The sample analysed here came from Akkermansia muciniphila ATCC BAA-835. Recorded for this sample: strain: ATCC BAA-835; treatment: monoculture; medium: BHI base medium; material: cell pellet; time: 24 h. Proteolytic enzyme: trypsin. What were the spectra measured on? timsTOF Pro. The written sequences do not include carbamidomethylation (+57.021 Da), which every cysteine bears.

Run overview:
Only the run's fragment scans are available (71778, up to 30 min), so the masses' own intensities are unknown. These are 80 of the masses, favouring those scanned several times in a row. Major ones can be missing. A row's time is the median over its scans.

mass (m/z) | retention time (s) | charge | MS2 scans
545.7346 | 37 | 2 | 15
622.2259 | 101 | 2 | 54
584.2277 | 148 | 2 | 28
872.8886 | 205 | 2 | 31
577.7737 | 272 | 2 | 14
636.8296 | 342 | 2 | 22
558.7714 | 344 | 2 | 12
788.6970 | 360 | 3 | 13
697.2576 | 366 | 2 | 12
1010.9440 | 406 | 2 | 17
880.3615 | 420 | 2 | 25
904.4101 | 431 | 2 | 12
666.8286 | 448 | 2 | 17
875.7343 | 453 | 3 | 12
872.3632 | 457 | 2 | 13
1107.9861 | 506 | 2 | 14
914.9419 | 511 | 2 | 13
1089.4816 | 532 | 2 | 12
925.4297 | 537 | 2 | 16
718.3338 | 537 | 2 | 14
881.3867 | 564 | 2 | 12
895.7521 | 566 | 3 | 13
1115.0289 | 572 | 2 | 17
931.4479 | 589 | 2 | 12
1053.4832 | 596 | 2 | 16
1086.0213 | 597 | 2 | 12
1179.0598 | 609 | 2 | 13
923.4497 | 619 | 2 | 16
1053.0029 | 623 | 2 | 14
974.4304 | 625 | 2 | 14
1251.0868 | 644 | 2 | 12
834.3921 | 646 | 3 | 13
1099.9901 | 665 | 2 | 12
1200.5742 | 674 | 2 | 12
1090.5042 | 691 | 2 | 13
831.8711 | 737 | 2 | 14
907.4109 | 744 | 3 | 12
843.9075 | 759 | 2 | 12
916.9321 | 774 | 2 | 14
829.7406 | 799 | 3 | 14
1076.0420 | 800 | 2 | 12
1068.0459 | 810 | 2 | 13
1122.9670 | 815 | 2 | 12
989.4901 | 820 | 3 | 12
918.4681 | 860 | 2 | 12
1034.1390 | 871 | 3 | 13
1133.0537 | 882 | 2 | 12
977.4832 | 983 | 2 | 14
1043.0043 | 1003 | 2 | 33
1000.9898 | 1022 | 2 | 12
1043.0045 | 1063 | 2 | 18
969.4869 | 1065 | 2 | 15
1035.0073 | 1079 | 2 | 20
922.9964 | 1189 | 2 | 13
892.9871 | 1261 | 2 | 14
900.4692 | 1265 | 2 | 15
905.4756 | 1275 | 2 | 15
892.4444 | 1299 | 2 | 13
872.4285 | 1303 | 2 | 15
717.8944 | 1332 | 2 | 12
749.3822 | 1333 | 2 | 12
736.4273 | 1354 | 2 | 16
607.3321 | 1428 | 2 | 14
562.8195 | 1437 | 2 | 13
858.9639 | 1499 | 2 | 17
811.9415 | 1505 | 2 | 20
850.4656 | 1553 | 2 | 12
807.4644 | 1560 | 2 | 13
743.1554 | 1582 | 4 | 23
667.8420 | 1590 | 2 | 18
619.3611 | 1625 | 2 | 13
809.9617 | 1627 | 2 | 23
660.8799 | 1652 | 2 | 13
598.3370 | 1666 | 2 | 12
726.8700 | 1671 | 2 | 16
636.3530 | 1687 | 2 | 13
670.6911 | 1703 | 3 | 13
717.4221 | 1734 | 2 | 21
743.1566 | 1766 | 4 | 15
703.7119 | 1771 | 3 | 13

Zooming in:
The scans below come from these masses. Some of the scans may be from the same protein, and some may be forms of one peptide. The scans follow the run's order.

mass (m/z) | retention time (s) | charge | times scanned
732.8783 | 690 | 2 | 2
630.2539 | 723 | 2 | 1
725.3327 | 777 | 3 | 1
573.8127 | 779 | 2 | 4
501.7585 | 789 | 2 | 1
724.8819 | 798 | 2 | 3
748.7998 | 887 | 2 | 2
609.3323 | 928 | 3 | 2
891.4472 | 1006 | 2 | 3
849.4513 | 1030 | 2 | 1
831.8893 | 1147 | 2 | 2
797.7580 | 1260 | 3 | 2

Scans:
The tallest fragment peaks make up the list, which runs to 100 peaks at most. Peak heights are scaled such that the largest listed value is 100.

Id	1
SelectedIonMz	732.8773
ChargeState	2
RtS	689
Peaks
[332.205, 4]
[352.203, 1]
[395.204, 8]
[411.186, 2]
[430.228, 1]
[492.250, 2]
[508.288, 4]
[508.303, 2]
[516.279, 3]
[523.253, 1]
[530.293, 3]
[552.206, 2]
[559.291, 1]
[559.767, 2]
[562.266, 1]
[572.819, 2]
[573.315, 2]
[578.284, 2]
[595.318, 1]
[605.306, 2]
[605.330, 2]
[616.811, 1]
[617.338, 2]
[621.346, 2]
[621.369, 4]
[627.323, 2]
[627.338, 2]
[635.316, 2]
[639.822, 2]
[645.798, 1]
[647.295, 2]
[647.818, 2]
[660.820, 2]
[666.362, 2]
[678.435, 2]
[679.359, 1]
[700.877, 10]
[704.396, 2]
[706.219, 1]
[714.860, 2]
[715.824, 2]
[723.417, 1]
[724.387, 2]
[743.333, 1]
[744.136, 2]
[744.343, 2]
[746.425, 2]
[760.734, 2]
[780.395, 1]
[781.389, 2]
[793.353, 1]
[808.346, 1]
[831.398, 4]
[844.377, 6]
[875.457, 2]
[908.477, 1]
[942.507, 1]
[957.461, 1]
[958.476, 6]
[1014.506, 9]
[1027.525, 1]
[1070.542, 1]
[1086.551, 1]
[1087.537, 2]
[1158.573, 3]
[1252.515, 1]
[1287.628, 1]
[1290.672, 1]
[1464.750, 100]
Ions assigned: 395.20 = b4, 508.29 = b5, 523.25 = y5, 562.27 = y6-H2O, 621.37 = b6, 647.82 = y12++, 700.88 = parent-CH4SO++, 704.40 = b7-H2O, 743.33 = y7, 844.38 = y8, 942.51 = b9, 957.46 = y9, 1070.54 = y10, 1464.75 = parent
ID: AVSHIITYGTM(+15.99)GAK
Probability: 90%
Not ruled out: -

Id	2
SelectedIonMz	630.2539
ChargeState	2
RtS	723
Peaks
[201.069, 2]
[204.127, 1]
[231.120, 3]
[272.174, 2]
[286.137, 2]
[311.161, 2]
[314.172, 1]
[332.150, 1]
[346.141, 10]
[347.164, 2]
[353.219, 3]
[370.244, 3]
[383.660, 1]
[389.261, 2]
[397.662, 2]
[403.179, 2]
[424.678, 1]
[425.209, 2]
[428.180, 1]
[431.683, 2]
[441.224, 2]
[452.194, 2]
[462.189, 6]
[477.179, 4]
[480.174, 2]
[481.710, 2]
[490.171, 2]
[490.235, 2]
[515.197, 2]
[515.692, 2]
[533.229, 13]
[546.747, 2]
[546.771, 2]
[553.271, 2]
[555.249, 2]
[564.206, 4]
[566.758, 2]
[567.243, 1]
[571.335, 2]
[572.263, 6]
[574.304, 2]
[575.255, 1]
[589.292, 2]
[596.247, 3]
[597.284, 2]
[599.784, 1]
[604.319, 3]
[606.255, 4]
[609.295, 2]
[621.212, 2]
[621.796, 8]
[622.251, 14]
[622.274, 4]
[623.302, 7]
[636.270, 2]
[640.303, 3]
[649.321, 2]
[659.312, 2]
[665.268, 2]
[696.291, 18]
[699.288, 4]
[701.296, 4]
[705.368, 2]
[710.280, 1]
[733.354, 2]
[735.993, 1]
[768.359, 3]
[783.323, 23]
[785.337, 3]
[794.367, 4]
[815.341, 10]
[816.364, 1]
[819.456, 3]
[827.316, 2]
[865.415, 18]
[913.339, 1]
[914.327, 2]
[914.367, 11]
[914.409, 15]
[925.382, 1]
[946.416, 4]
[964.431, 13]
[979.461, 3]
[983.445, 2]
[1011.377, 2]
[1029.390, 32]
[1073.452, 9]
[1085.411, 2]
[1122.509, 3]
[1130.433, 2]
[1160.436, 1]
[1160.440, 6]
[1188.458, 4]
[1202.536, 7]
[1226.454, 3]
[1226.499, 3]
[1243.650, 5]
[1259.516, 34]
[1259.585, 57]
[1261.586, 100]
Ions assigned: 231.12 = b2, 346.14 = b3, 347.16 = y3, 383.66 = y7-NH3++, 462.19 = y4, 477.18 = b4, 515.20 = y9++, 533.23 = y5, 564.21 = b5, 696.29 = y6, 783.32 = y7, 913.34 = b8, 914.37 = y8, 1011.38 = y9-H2O, 1029.39 = y9, 1085.41 = b10, 1160.44 = y10
ID: VMDMSYADGDR
Probability: 99%
Not ruled out: -

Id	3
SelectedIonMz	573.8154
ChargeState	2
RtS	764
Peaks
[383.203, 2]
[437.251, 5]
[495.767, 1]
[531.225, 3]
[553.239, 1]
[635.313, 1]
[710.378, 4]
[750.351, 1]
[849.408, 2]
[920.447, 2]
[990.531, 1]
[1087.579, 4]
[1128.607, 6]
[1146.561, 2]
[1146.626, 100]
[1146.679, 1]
Ions assigned: 383.20 = b3, 437.25 = y3, 495.77 = y8++, 710.38 = b6, 990.53 = y8, 1146.63 = parent
ID: RPEVIDYVR
Probability: 90%
Not ruled out: -

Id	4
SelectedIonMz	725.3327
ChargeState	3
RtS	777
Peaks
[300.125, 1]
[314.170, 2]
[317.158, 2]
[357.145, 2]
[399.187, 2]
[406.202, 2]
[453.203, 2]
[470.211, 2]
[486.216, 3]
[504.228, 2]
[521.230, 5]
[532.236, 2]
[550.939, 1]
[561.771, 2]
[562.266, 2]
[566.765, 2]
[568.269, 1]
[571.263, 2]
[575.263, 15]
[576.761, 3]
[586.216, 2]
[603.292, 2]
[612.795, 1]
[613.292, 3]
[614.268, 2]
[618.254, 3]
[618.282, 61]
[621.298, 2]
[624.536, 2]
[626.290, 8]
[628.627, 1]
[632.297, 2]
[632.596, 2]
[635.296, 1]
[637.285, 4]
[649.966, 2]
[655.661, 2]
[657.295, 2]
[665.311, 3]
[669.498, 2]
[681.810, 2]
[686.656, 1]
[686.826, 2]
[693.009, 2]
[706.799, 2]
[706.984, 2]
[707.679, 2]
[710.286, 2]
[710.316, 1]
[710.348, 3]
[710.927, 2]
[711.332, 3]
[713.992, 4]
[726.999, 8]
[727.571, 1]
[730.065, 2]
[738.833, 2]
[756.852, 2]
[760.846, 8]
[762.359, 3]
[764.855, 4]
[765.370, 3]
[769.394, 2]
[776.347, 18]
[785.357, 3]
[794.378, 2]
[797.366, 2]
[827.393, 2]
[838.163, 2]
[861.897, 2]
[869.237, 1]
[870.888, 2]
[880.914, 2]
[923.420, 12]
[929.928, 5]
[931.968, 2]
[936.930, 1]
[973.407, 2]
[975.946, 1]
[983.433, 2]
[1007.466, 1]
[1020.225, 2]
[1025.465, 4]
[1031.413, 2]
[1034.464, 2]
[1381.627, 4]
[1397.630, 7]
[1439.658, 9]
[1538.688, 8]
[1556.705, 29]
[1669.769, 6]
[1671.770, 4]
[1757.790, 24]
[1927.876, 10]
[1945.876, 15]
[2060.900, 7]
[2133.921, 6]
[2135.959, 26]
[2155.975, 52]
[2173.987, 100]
Ions assigned: 399.19 = b4-H2O, 406.20 = y4, 453.20 = y9-H2O++, 486.22 = b5-H2O, 504.23 = b5, 521.23 = y5, 532.24 = PEFGT internal, 561.77 = b10++, 575.26 = y11++, 618.28 = y6, 626.29 = b11++, 776.35 = y8, 785.36 = y14++, 827.39 = b15++, 870.89 = y16-NH3++, 923.42 = y9, 929.93 = y17++, 1007.47 = b9-H2O, 1025.47 = b9, 1034.46 = y10-H2O, 1381.63 = b12-NH3, 1538.69 = b14-H2O, 1556.71 = b14, 1757.79 = y16, 1927.88 = y18-H2O, 1945.88 = y18, 2060.90 = y19, 2173.99 = parent
ID: LDSTSTEKYPEFGTPDGSSR
Probability: 99%
Not ruled out: -

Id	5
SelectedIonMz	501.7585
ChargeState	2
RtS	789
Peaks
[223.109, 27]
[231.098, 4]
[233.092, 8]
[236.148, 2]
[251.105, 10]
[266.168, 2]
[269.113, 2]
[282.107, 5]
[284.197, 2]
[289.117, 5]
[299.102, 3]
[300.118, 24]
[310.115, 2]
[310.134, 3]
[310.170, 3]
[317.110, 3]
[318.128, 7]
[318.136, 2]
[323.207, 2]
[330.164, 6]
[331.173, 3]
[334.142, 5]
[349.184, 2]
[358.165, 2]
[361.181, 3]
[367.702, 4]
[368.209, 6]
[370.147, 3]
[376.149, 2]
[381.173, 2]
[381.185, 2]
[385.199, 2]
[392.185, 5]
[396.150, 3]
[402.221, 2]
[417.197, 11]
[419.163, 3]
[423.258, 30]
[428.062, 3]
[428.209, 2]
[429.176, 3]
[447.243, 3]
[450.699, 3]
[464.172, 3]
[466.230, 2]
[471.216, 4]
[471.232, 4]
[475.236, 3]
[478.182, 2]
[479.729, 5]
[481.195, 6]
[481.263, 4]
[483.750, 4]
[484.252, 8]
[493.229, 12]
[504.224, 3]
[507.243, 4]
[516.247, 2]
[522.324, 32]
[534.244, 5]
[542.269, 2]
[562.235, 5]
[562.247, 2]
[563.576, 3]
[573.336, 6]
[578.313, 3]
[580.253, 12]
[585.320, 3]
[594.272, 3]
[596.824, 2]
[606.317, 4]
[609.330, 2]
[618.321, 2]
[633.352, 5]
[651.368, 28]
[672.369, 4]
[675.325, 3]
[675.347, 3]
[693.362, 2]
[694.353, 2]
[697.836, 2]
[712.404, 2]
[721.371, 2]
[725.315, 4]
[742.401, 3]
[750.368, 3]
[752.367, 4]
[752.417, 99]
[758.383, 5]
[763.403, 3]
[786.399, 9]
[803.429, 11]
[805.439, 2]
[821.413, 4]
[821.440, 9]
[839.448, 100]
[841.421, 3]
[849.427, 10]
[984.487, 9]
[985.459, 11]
Ions assigned: 223.11 = a2, 231.10 = TE internal, 233.09 = b2-H2O, 251.11 = b2, 300.12 = STE-H2O internal, 318.13 = STE internal, 330.16 = TEV internal, 334.14 = b3-H2O, 367.70 = y6-H2O++, 417.20 = STEV internal, 423.26 = y3, 481.20 = b4, 493.23 = TEVY internal, 522.32 = y4, 562.25 = b5-H2O, 580.25 = b5, 633.35 = y5-H2O, 651.37 = y5, 725.32 = b6-H2O, 752.42 = y6, 821.44 = y7-H2O, 839.45 = y7
ID: YSTEVYLK
Probability: 99%
Not ruled out: -

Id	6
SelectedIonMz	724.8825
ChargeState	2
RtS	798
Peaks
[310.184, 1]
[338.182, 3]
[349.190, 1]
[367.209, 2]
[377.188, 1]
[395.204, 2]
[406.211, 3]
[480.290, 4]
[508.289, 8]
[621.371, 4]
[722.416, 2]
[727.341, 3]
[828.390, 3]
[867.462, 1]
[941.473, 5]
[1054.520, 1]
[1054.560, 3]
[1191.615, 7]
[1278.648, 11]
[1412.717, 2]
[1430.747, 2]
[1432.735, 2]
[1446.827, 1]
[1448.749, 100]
Against scan 1, the neutral mass is about 15.99 Da lighter. Recurring here: scan 1's b4, b5 and b6. Shifted by that mass: scan 1's y7 to 727.34, y8 to 828.39, y9 to 941.47, y10 to 1054.56.
Ions assigned: 338.18 = SHI internal, 367.21 = a4, 395.20 = b4, 406.21 = y4, 480.29 = a5, 508.29 = b5, 621.37 = b6, 722.42 = b7, 727.34 = y7, 828.39 = y8, 867.46 = b8-H2O, 941.47 = y9, 1054.56 = y10, 1191.62 = y11, 1278.65 = y12, 1448.75 = parent
ID: AVSHIITYGTMGAK
Probability: 99%
Not ruled out: -

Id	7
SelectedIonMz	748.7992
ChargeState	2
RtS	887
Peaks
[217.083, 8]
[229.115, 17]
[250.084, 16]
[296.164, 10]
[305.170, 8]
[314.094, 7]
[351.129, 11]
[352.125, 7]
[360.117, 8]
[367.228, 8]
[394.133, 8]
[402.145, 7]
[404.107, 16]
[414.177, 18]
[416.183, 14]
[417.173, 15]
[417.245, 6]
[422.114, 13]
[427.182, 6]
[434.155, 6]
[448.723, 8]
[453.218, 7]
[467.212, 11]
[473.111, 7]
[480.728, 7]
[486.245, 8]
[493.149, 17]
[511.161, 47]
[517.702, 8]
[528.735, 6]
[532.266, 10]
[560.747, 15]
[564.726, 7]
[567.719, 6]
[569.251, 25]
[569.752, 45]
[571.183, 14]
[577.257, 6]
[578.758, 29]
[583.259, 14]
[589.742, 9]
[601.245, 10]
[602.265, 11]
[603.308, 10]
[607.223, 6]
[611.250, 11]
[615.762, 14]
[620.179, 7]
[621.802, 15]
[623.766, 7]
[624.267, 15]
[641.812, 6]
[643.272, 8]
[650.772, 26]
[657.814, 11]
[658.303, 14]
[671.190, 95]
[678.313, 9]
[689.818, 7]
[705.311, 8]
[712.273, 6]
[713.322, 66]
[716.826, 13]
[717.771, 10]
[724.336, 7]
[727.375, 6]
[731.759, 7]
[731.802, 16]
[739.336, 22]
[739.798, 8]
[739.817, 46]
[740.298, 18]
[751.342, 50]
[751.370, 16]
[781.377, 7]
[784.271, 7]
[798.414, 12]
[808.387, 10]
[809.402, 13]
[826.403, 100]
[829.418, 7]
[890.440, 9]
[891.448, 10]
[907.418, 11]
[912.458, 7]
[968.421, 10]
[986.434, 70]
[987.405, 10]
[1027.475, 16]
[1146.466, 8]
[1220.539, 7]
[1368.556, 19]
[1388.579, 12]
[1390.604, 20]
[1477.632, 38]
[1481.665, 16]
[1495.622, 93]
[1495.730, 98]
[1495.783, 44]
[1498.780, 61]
Ions assigned: 250.08 = y2, 351.13 = y3, 414.18 = b3, 422.11 = CCT internal, 493.15 = y4-H2O, 511.16 = y4, 564.73 = b9-H2O++, 624.27 = b10++, 650.77 = b11-H2O++, 671.19 = y5, 713.32 = b6, 739.80 = parent-H2O++, 784.27 = y6, 798.41 = a7, 808.39 = b7-H2O, 826.40 = b7, 968.42 = b8-H2O, 986.43 = b8, 1146.47 = b9
ID: EFHEGLICCTAC
Probability: 99%
Not ruled out: -

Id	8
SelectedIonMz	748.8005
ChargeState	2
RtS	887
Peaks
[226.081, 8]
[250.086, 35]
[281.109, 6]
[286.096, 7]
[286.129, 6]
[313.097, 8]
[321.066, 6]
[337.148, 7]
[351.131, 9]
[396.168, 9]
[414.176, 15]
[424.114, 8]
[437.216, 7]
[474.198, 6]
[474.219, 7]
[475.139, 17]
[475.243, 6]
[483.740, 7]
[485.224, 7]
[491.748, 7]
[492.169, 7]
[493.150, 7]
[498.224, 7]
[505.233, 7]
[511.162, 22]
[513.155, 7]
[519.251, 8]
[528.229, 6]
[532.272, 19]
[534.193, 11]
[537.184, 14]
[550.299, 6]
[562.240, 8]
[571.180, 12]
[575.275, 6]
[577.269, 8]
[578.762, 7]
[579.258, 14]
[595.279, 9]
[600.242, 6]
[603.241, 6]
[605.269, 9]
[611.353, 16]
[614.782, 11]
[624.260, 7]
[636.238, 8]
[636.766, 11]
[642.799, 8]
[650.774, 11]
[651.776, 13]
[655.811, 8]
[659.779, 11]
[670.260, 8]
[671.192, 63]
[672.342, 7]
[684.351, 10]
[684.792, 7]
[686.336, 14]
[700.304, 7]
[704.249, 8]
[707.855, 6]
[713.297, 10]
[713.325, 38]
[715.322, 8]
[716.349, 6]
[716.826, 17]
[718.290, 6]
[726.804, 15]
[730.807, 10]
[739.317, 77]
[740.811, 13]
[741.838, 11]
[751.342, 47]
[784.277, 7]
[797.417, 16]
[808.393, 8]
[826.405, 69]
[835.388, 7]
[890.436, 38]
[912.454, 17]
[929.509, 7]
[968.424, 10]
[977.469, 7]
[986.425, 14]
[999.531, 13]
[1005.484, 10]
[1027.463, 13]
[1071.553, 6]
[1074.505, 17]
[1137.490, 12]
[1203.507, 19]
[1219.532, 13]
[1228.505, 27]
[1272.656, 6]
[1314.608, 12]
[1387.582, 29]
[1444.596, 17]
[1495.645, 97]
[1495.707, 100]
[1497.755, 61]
The same precursor as scan 7 and at about the same time. Recurring here: scan 7's b6, b7, b10++, y2, y3, y4, y5 and y6.
Ions assigned: 250.09 = y2, 351.13 = y3, 396.17 = b3-H2O, 414.18 = b3, 493.15 = y4-H2O, 511.16 = y4, 600.24 = b5, 624.26 = b10++, 650.77 = b11-H2O++, 659.78 = b11++, 671.19 = y5, 713.33 = b6, 784.28 = y6, 808.39 = b7-H2O, 826.41 = b7, 968.42 = b8-H2O
ID: EFHEGLICCTAC
Probability: 99%
Not ruled out: -

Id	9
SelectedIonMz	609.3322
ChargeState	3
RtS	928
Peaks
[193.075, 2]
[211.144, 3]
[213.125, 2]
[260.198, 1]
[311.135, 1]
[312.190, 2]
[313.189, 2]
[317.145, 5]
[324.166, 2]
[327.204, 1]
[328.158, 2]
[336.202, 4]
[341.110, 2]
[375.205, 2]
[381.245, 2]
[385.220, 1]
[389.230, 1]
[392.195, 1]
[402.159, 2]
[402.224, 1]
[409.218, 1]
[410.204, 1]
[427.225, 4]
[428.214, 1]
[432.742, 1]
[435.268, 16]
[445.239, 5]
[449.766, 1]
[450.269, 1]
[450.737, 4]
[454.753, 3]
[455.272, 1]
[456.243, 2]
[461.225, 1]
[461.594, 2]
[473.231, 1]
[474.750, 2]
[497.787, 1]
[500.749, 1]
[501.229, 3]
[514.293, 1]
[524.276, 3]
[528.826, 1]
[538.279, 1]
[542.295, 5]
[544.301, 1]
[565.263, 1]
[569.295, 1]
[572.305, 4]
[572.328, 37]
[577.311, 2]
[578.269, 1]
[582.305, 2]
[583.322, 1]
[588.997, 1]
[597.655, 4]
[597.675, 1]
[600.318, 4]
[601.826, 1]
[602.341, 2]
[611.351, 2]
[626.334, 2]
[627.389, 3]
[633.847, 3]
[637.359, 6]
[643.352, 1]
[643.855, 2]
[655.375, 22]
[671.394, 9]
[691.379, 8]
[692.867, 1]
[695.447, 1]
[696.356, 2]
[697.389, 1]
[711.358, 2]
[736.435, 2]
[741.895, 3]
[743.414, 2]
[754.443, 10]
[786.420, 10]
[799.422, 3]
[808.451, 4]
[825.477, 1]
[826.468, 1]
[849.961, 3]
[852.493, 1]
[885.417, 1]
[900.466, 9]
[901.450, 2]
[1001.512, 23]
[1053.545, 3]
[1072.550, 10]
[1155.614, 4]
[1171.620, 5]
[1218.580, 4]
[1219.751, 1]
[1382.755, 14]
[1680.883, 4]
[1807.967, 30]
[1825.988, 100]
Ions assigned: 211.14 = PI internal, 213.13 = b2-NH3, 312.19 = TPI internal, 317.15 = TNT internal, 336.20 = y5++, 381.25 = PIVA internal, 402.16 = ATND internal, 427.23 = b4-H2O, 428.21 = b4-NH3, 435.27 = y3, 445.24 = b4, 450.74 = y7++, 514.29 = a5, 524.28 = b5-H2O, 542.30 = b5, 569.30 = b11-H2O++, 572.33 = y4, 577.31 = y10-H2O++, 633.85 = y11-H2O++, 637.36 = b6-H2O, 655.38 = b6, 671.39 = y5, 691.38 = y12++, 696.36 = b13++, 736.44 = b7-H2O, 741.90 = y13++, 754.44 = b7, 786.42 = y6, 808.45 = b8-NH3, 825.48 = b8, 900.47 = y7, 1001.51 = y8, 1072.55 = y9, 1171.62 = y10, 1680.88 = y15-NH3, 1825.99 = parent
ID: KTNTPIVATNDVHFLR
Probability: 99%
Not ruled out: -

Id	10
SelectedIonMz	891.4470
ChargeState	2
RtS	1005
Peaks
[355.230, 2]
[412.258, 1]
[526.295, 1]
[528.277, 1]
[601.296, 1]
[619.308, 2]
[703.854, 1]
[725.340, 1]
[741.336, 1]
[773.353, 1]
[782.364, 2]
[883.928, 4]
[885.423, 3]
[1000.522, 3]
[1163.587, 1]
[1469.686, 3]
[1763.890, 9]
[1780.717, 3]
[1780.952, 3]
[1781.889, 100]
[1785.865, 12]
Ions assigned: 601.30 = b5-H2O, 619.31 = b5, 703.85 = y12++, 782.36 = b6, 1000.52 = y9, 1163.59 = y10, 1781.89 = parent
ID: EVFKDYPEAVENTLK
Probability: 60%
Not ruled out: none of these (40%)

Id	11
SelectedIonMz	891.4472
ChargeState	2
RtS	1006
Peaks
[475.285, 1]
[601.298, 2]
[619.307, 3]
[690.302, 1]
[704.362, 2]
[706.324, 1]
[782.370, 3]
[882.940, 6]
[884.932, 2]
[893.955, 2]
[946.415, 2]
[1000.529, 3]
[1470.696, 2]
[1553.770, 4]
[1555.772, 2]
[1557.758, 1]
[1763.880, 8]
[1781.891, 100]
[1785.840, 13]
Ions assigned: 475.29 = y4, 601.30 = b5-H2O, 619.31 = b5, 782.37 = b6, 882.94 = parent-NH3++, 1000.53 = y9, 1553.77 = y13, 1781.89 = parent
ID: EVFKDYPEAVENTLK
Probability: 90%
Not ruled out: -

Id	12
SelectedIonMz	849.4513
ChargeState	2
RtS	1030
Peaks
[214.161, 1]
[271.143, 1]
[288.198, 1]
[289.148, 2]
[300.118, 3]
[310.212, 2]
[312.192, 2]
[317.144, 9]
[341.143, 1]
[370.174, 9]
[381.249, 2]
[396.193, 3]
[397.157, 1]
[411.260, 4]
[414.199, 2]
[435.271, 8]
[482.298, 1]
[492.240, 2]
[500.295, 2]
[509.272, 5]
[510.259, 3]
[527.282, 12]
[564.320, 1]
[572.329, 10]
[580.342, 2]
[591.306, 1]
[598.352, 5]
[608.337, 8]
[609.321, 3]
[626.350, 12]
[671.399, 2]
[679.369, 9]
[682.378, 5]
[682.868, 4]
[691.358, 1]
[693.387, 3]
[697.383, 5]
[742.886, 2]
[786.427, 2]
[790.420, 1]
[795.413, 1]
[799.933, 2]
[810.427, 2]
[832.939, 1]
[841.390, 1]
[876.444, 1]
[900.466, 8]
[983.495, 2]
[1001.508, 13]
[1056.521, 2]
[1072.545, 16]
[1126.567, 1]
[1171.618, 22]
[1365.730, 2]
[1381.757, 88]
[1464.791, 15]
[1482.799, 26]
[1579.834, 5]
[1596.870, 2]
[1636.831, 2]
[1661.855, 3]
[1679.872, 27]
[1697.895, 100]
Relative to scan 9, the neutral mass is about 128.09 Da lighter. Recurring here: scan 9's y3, y4, y5, y6, y7, y8, y9 and y10. Shifted by that mass: that scan's b4 to 317.14 (b3 here), b5 to 414.20 (b4 here), b6 to 527.28 (b5 here), b7 to 626.35 (b6 here), b8 to 697.38 (b7 here).
Ions assigned: 288.20 = y2, 289.15 = a3, 300.12 = b3-NH3, 310.21 = PIV internal, 312.19 = TPI internal, 317.14 = b3, 381.25 = PIVA internal, 396.19 = b4-H2O, 411.26 = TPIV internal, 414.20 = b4, 435.27 = y3, 482.30 = PIVAT internal, 509.27 = b5-H2O, 510.26 = b5-NH3, 527.28 = b5, 572.33 = y4, 598.35 = a6, 608.34 = b6-H2O, 609.32 = b6-NH3, 626.35 = b6, 671.40 = y5, 679.37 = b7-H2O, 682.38 = y12-H2O++, 682.87 = y12-NH3++, 697.38 = b7, 786.43 = y6, 790.42 = y14-NH3++, 900.47 = y7, 983.50 = y8-H2O, 1001.51 = y8, 1072.55 = y9, 1126.57 = b11, 1171.62 = y10, 1381.76 = y12, 1464.79 = y13-H2O, 1482.80 = y13, 1579.83 = y14-NH3, 1596.87 = y14, 1697.90 = parent
ID: TNTPIVATNDVHFLR
Probability: 99%
Not ruled out: -

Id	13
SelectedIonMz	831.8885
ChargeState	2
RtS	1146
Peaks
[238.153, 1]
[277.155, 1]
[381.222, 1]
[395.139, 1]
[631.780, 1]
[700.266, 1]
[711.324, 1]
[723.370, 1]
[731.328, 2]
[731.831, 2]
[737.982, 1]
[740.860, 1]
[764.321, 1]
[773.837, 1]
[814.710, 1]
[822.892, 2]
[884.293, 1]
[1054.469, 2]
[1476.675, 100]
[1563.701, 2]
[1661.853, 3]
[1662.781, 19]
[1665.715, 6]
Ions assigned: 711.32 = y5, 773.84 = y13-NH3++, 822.89 = parent-H2O++, 1054.47 = y8, 1476.68 = y12, 1563.70 = y13, 1662.78 = parent
ID: VSPPDIDIDFCQTR
Probability: 90%
Not ruled out: -

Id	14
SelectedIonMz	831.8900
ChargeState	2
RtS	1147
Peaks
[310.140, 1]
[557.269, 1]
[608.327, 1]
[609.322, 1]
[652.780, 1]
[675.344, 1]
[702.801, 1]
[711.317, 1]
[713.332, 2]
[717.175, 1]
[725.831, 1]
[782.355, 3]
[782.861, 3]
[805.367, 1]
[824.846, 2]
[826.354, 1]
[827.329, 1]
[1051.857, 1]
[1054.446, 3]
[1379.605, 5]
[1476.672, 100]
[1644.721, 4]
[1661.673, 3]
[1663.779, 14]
The same precursor as scan 13 and at about the same time. The peaks in common include scan 13's y5, y8 and y12.
Ions assigned: 310.14 = PPD internal, 609.32 = b6, 711.32 = y5, 782.36 = y13++, 782.86 = y13++ isotope, 826.35 = y6, 1054.45 = y8, 1379.61 = y11, 1476.67 = y12
ID: VSPPDIDIDFCQTR
Probability: 90%
Not ruled out: -

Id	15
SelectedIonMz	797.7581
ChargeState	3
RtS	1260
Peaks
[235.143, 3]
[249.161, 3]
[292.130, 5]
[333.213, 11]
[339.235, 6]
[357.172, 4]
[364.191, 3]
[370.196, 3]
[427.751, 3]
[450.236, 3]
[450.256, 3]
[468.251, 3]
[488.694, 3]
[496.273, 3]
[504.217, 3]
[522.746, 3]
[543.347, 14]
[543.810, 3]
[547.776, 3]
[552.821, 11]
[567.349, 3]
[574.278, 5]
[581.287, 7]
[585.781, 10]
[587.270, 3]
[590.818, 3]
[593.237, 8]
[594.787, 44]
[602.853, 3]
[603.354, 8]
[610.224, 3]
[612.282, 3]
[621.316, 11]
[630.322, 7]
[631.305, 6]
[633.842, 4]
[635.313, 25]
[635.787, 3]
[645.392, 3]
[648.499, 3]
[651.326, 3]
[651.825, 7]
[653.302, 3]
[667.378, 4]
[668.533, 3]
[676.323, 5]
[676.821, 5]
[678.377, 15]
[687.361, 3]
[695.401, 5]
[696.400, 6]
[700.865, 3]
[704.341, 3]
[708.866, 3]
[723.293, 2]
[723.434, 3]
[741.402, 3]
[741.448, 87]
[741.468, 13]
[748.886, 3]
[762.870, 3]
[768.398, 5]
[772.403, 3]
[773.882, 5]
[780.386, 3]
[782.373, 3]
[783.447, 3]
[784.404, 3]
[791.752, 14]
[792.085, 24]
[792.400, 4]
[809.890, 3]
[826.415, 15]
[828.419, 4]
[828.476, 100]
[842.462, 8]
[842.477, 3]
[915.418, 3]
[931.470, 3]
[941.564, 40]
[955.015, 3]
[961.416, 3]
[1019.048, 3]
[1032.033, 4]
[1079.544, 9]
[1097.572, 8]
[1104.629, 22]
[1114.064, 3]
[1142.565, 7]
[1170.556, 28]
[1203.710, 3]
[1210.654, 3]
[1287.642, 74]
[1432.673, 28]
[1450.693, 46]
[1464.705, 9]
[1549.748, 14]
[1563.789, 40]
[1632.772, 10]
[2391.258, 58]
Ions assigned: 333.21 = y3, 357.17 = b3, 450.26 = b8++, 468.25 = b4-NH3, 496.27 = PTPIS internal, 543.35 = y5, 543.81 = y10-H2O++, 552.82 = y10++, 585.78 = b10-H2O++, 594.79 = b10++, 635.31 = b11-H2O++, 678.38 = b6-NH3, 695.40 = b6, 723.43 = y7-H2O, 741.45 = y7, 773.88 = b13-NH3++, 791.75 = parent-H2O+++, 792.09 = parent-NH3+++, 828.48 = y8, 842.48 = b7, 941.56 = y9, 1104.63 = y10, 1114.06 = b20-H2O++, 1170.56 = b10-H2O, 1203.71 = y11, 1287.64 = b11, 1432.67 = b12-H2O, 1450.69 = b12, 1563.79 = b13, 2391.26 = parent
ID: QEVKPIFGCEVYLSPTPISVK
Probability: 99%
Not ruled out: -

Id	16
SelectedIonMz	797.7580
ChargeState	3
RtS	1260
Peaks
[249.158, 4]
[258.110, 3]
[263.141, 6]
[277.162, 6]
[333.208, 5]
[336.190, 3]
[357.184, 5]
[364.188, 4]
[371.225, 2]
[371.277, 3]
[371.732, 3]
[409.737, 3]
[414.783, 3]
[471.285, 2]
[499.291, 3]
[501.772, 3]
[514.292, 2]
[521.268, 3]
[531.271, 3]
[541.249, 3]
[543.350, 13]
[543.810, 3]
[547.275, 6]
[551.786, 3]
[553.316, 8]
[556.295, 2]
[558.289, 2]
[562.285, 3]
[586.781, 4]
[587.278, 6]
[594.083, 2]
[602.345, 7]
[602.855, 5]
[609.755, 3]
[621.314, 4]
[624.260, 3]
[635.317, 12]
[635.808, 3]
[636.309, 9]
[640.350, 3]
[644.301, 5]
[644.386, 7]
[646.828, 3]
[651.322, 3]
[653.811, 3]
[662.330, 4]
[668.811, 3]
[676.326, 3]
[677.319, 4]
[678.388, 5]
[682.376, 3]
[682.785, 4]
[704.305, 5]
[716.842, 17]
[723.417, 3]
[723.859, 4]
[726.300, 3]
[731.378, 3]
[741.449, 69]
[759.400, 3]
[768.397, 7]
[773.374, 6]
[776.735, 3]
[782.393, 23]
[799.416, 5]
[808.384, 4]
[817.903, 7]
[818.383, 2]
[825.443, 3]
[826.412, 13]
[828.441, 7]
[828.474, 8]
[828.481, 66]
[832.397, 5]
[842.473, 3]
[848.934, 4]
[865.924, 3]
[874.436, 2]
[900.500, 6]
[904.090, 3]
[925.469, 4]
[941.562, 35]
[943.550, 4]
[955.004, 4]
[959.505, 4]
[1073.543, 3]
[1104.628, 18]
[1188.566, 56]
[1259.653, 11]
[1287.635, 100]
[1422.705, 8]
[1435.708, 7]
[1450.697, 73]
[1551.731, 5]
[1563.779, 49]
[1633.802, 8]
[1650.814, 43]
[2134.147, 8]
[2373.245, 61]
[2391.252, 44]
Same precursor as scan 15 and at about the same time. Shared peaks include scan 15's b12, b13, y3, y5, y7, y8, y9 and y10.
Ions assigned: 258.11 = b2, 333.21 = y3, 364.19 = YLS internal, 371.23 = y7++, 471.29 = y9++, 543.35 = y5, 543.81 = y10-H2O++, 602.35 = y11++, 635.32 = b11-H2O++, 635.81 = b11-NH3++, 678.39 = b6-NH3, 704.31 = PIFGCE internal, 716.84 = b12-H2O++, 741.45 = y7, 782.39 = b13++, 825.44 = b7-NH3, 828.48 = y8, 842.47 = b7, 848.93 = y15++, 865.92 = b15-NH3++, 874.44 = b15++, 941.56 = y9, 1073.54 = b19++, 1104.63 = y10, 1188.57 = b10, 1287.64 = b11, 1422.71 = a12, 1450.70 = b12, 1563.78 = b13, 1633.80 = b14-NH3, 1650.81 = b14, 2134.15 = y19, 2391.25 = parent
ID: QEVKPIFGCEVYLSPTPISVK
Probability: 99%
Not ruled out: -

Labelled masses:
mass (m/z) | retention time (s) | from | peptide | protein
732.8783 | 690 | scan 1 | AVSHIITYGTM(+15.99)GAK | DNA polymerase III subunit alpha (B2UNA1)
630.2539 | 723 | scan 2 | VMDMSYADGDR | DNA polymerase III subunit alpha (B2UNA1)
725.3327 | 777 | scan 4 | LDSTSTEKYPEFGTPDGSSR | DNA polymerase III subunit alpha (B2UNA1)
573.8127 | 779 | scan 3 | RPEVIDYVR | DNA polymerase III subunit alpha (B2UNA1)
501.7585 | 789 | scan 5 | YSTEVYLK | DNA polymerase III subunit alpha (B2UNA1)
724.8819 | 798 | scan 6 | AVSHIITYGTMGAK | DNA polymerase III subunit alpha (B2UNA1)
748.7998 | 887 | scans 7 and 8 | EFHEGLICCTAC | DNA polymerase III subunit alpha (B2UNA1)
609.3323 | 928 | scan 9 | KTNTPIVATNDVHFLR | DNA polymerase III subunit alpha (B2UNA1)
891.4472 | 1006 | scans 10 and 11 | EVFKDYPEAVENTLK | DNA polymerase III subunit alpha (B2UNA1)
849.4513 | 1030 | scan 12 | TNTPIVATNDVHFLR | DNA polymerase III subunit alpha (B2UNA1)
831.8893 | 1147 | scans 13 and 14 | VSPPDIDIDFCQTR | DNA polymerase III subunit alpha (B2UNA1)
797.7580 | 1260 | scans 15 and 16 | QEVKPIFGCEVYLSPTPISVK | DNA polymerase III subunit alpha (B2UNA1)

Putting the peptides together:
- Scans 1, 2, 3, 4, 5, 6, 7, 8, 9, 11, 12, 13, 14, 15 and 16: 11 peptides of DNA polymerase III subunit alpha (Amuc_0374, B2UNA1). These scans cover residues 77-97, 147-158, 216-231, 258-265, 272-286, 297-316, 419-441, 448-461 and 470-480 of its 1174 residues. Scan 10 may belong here too.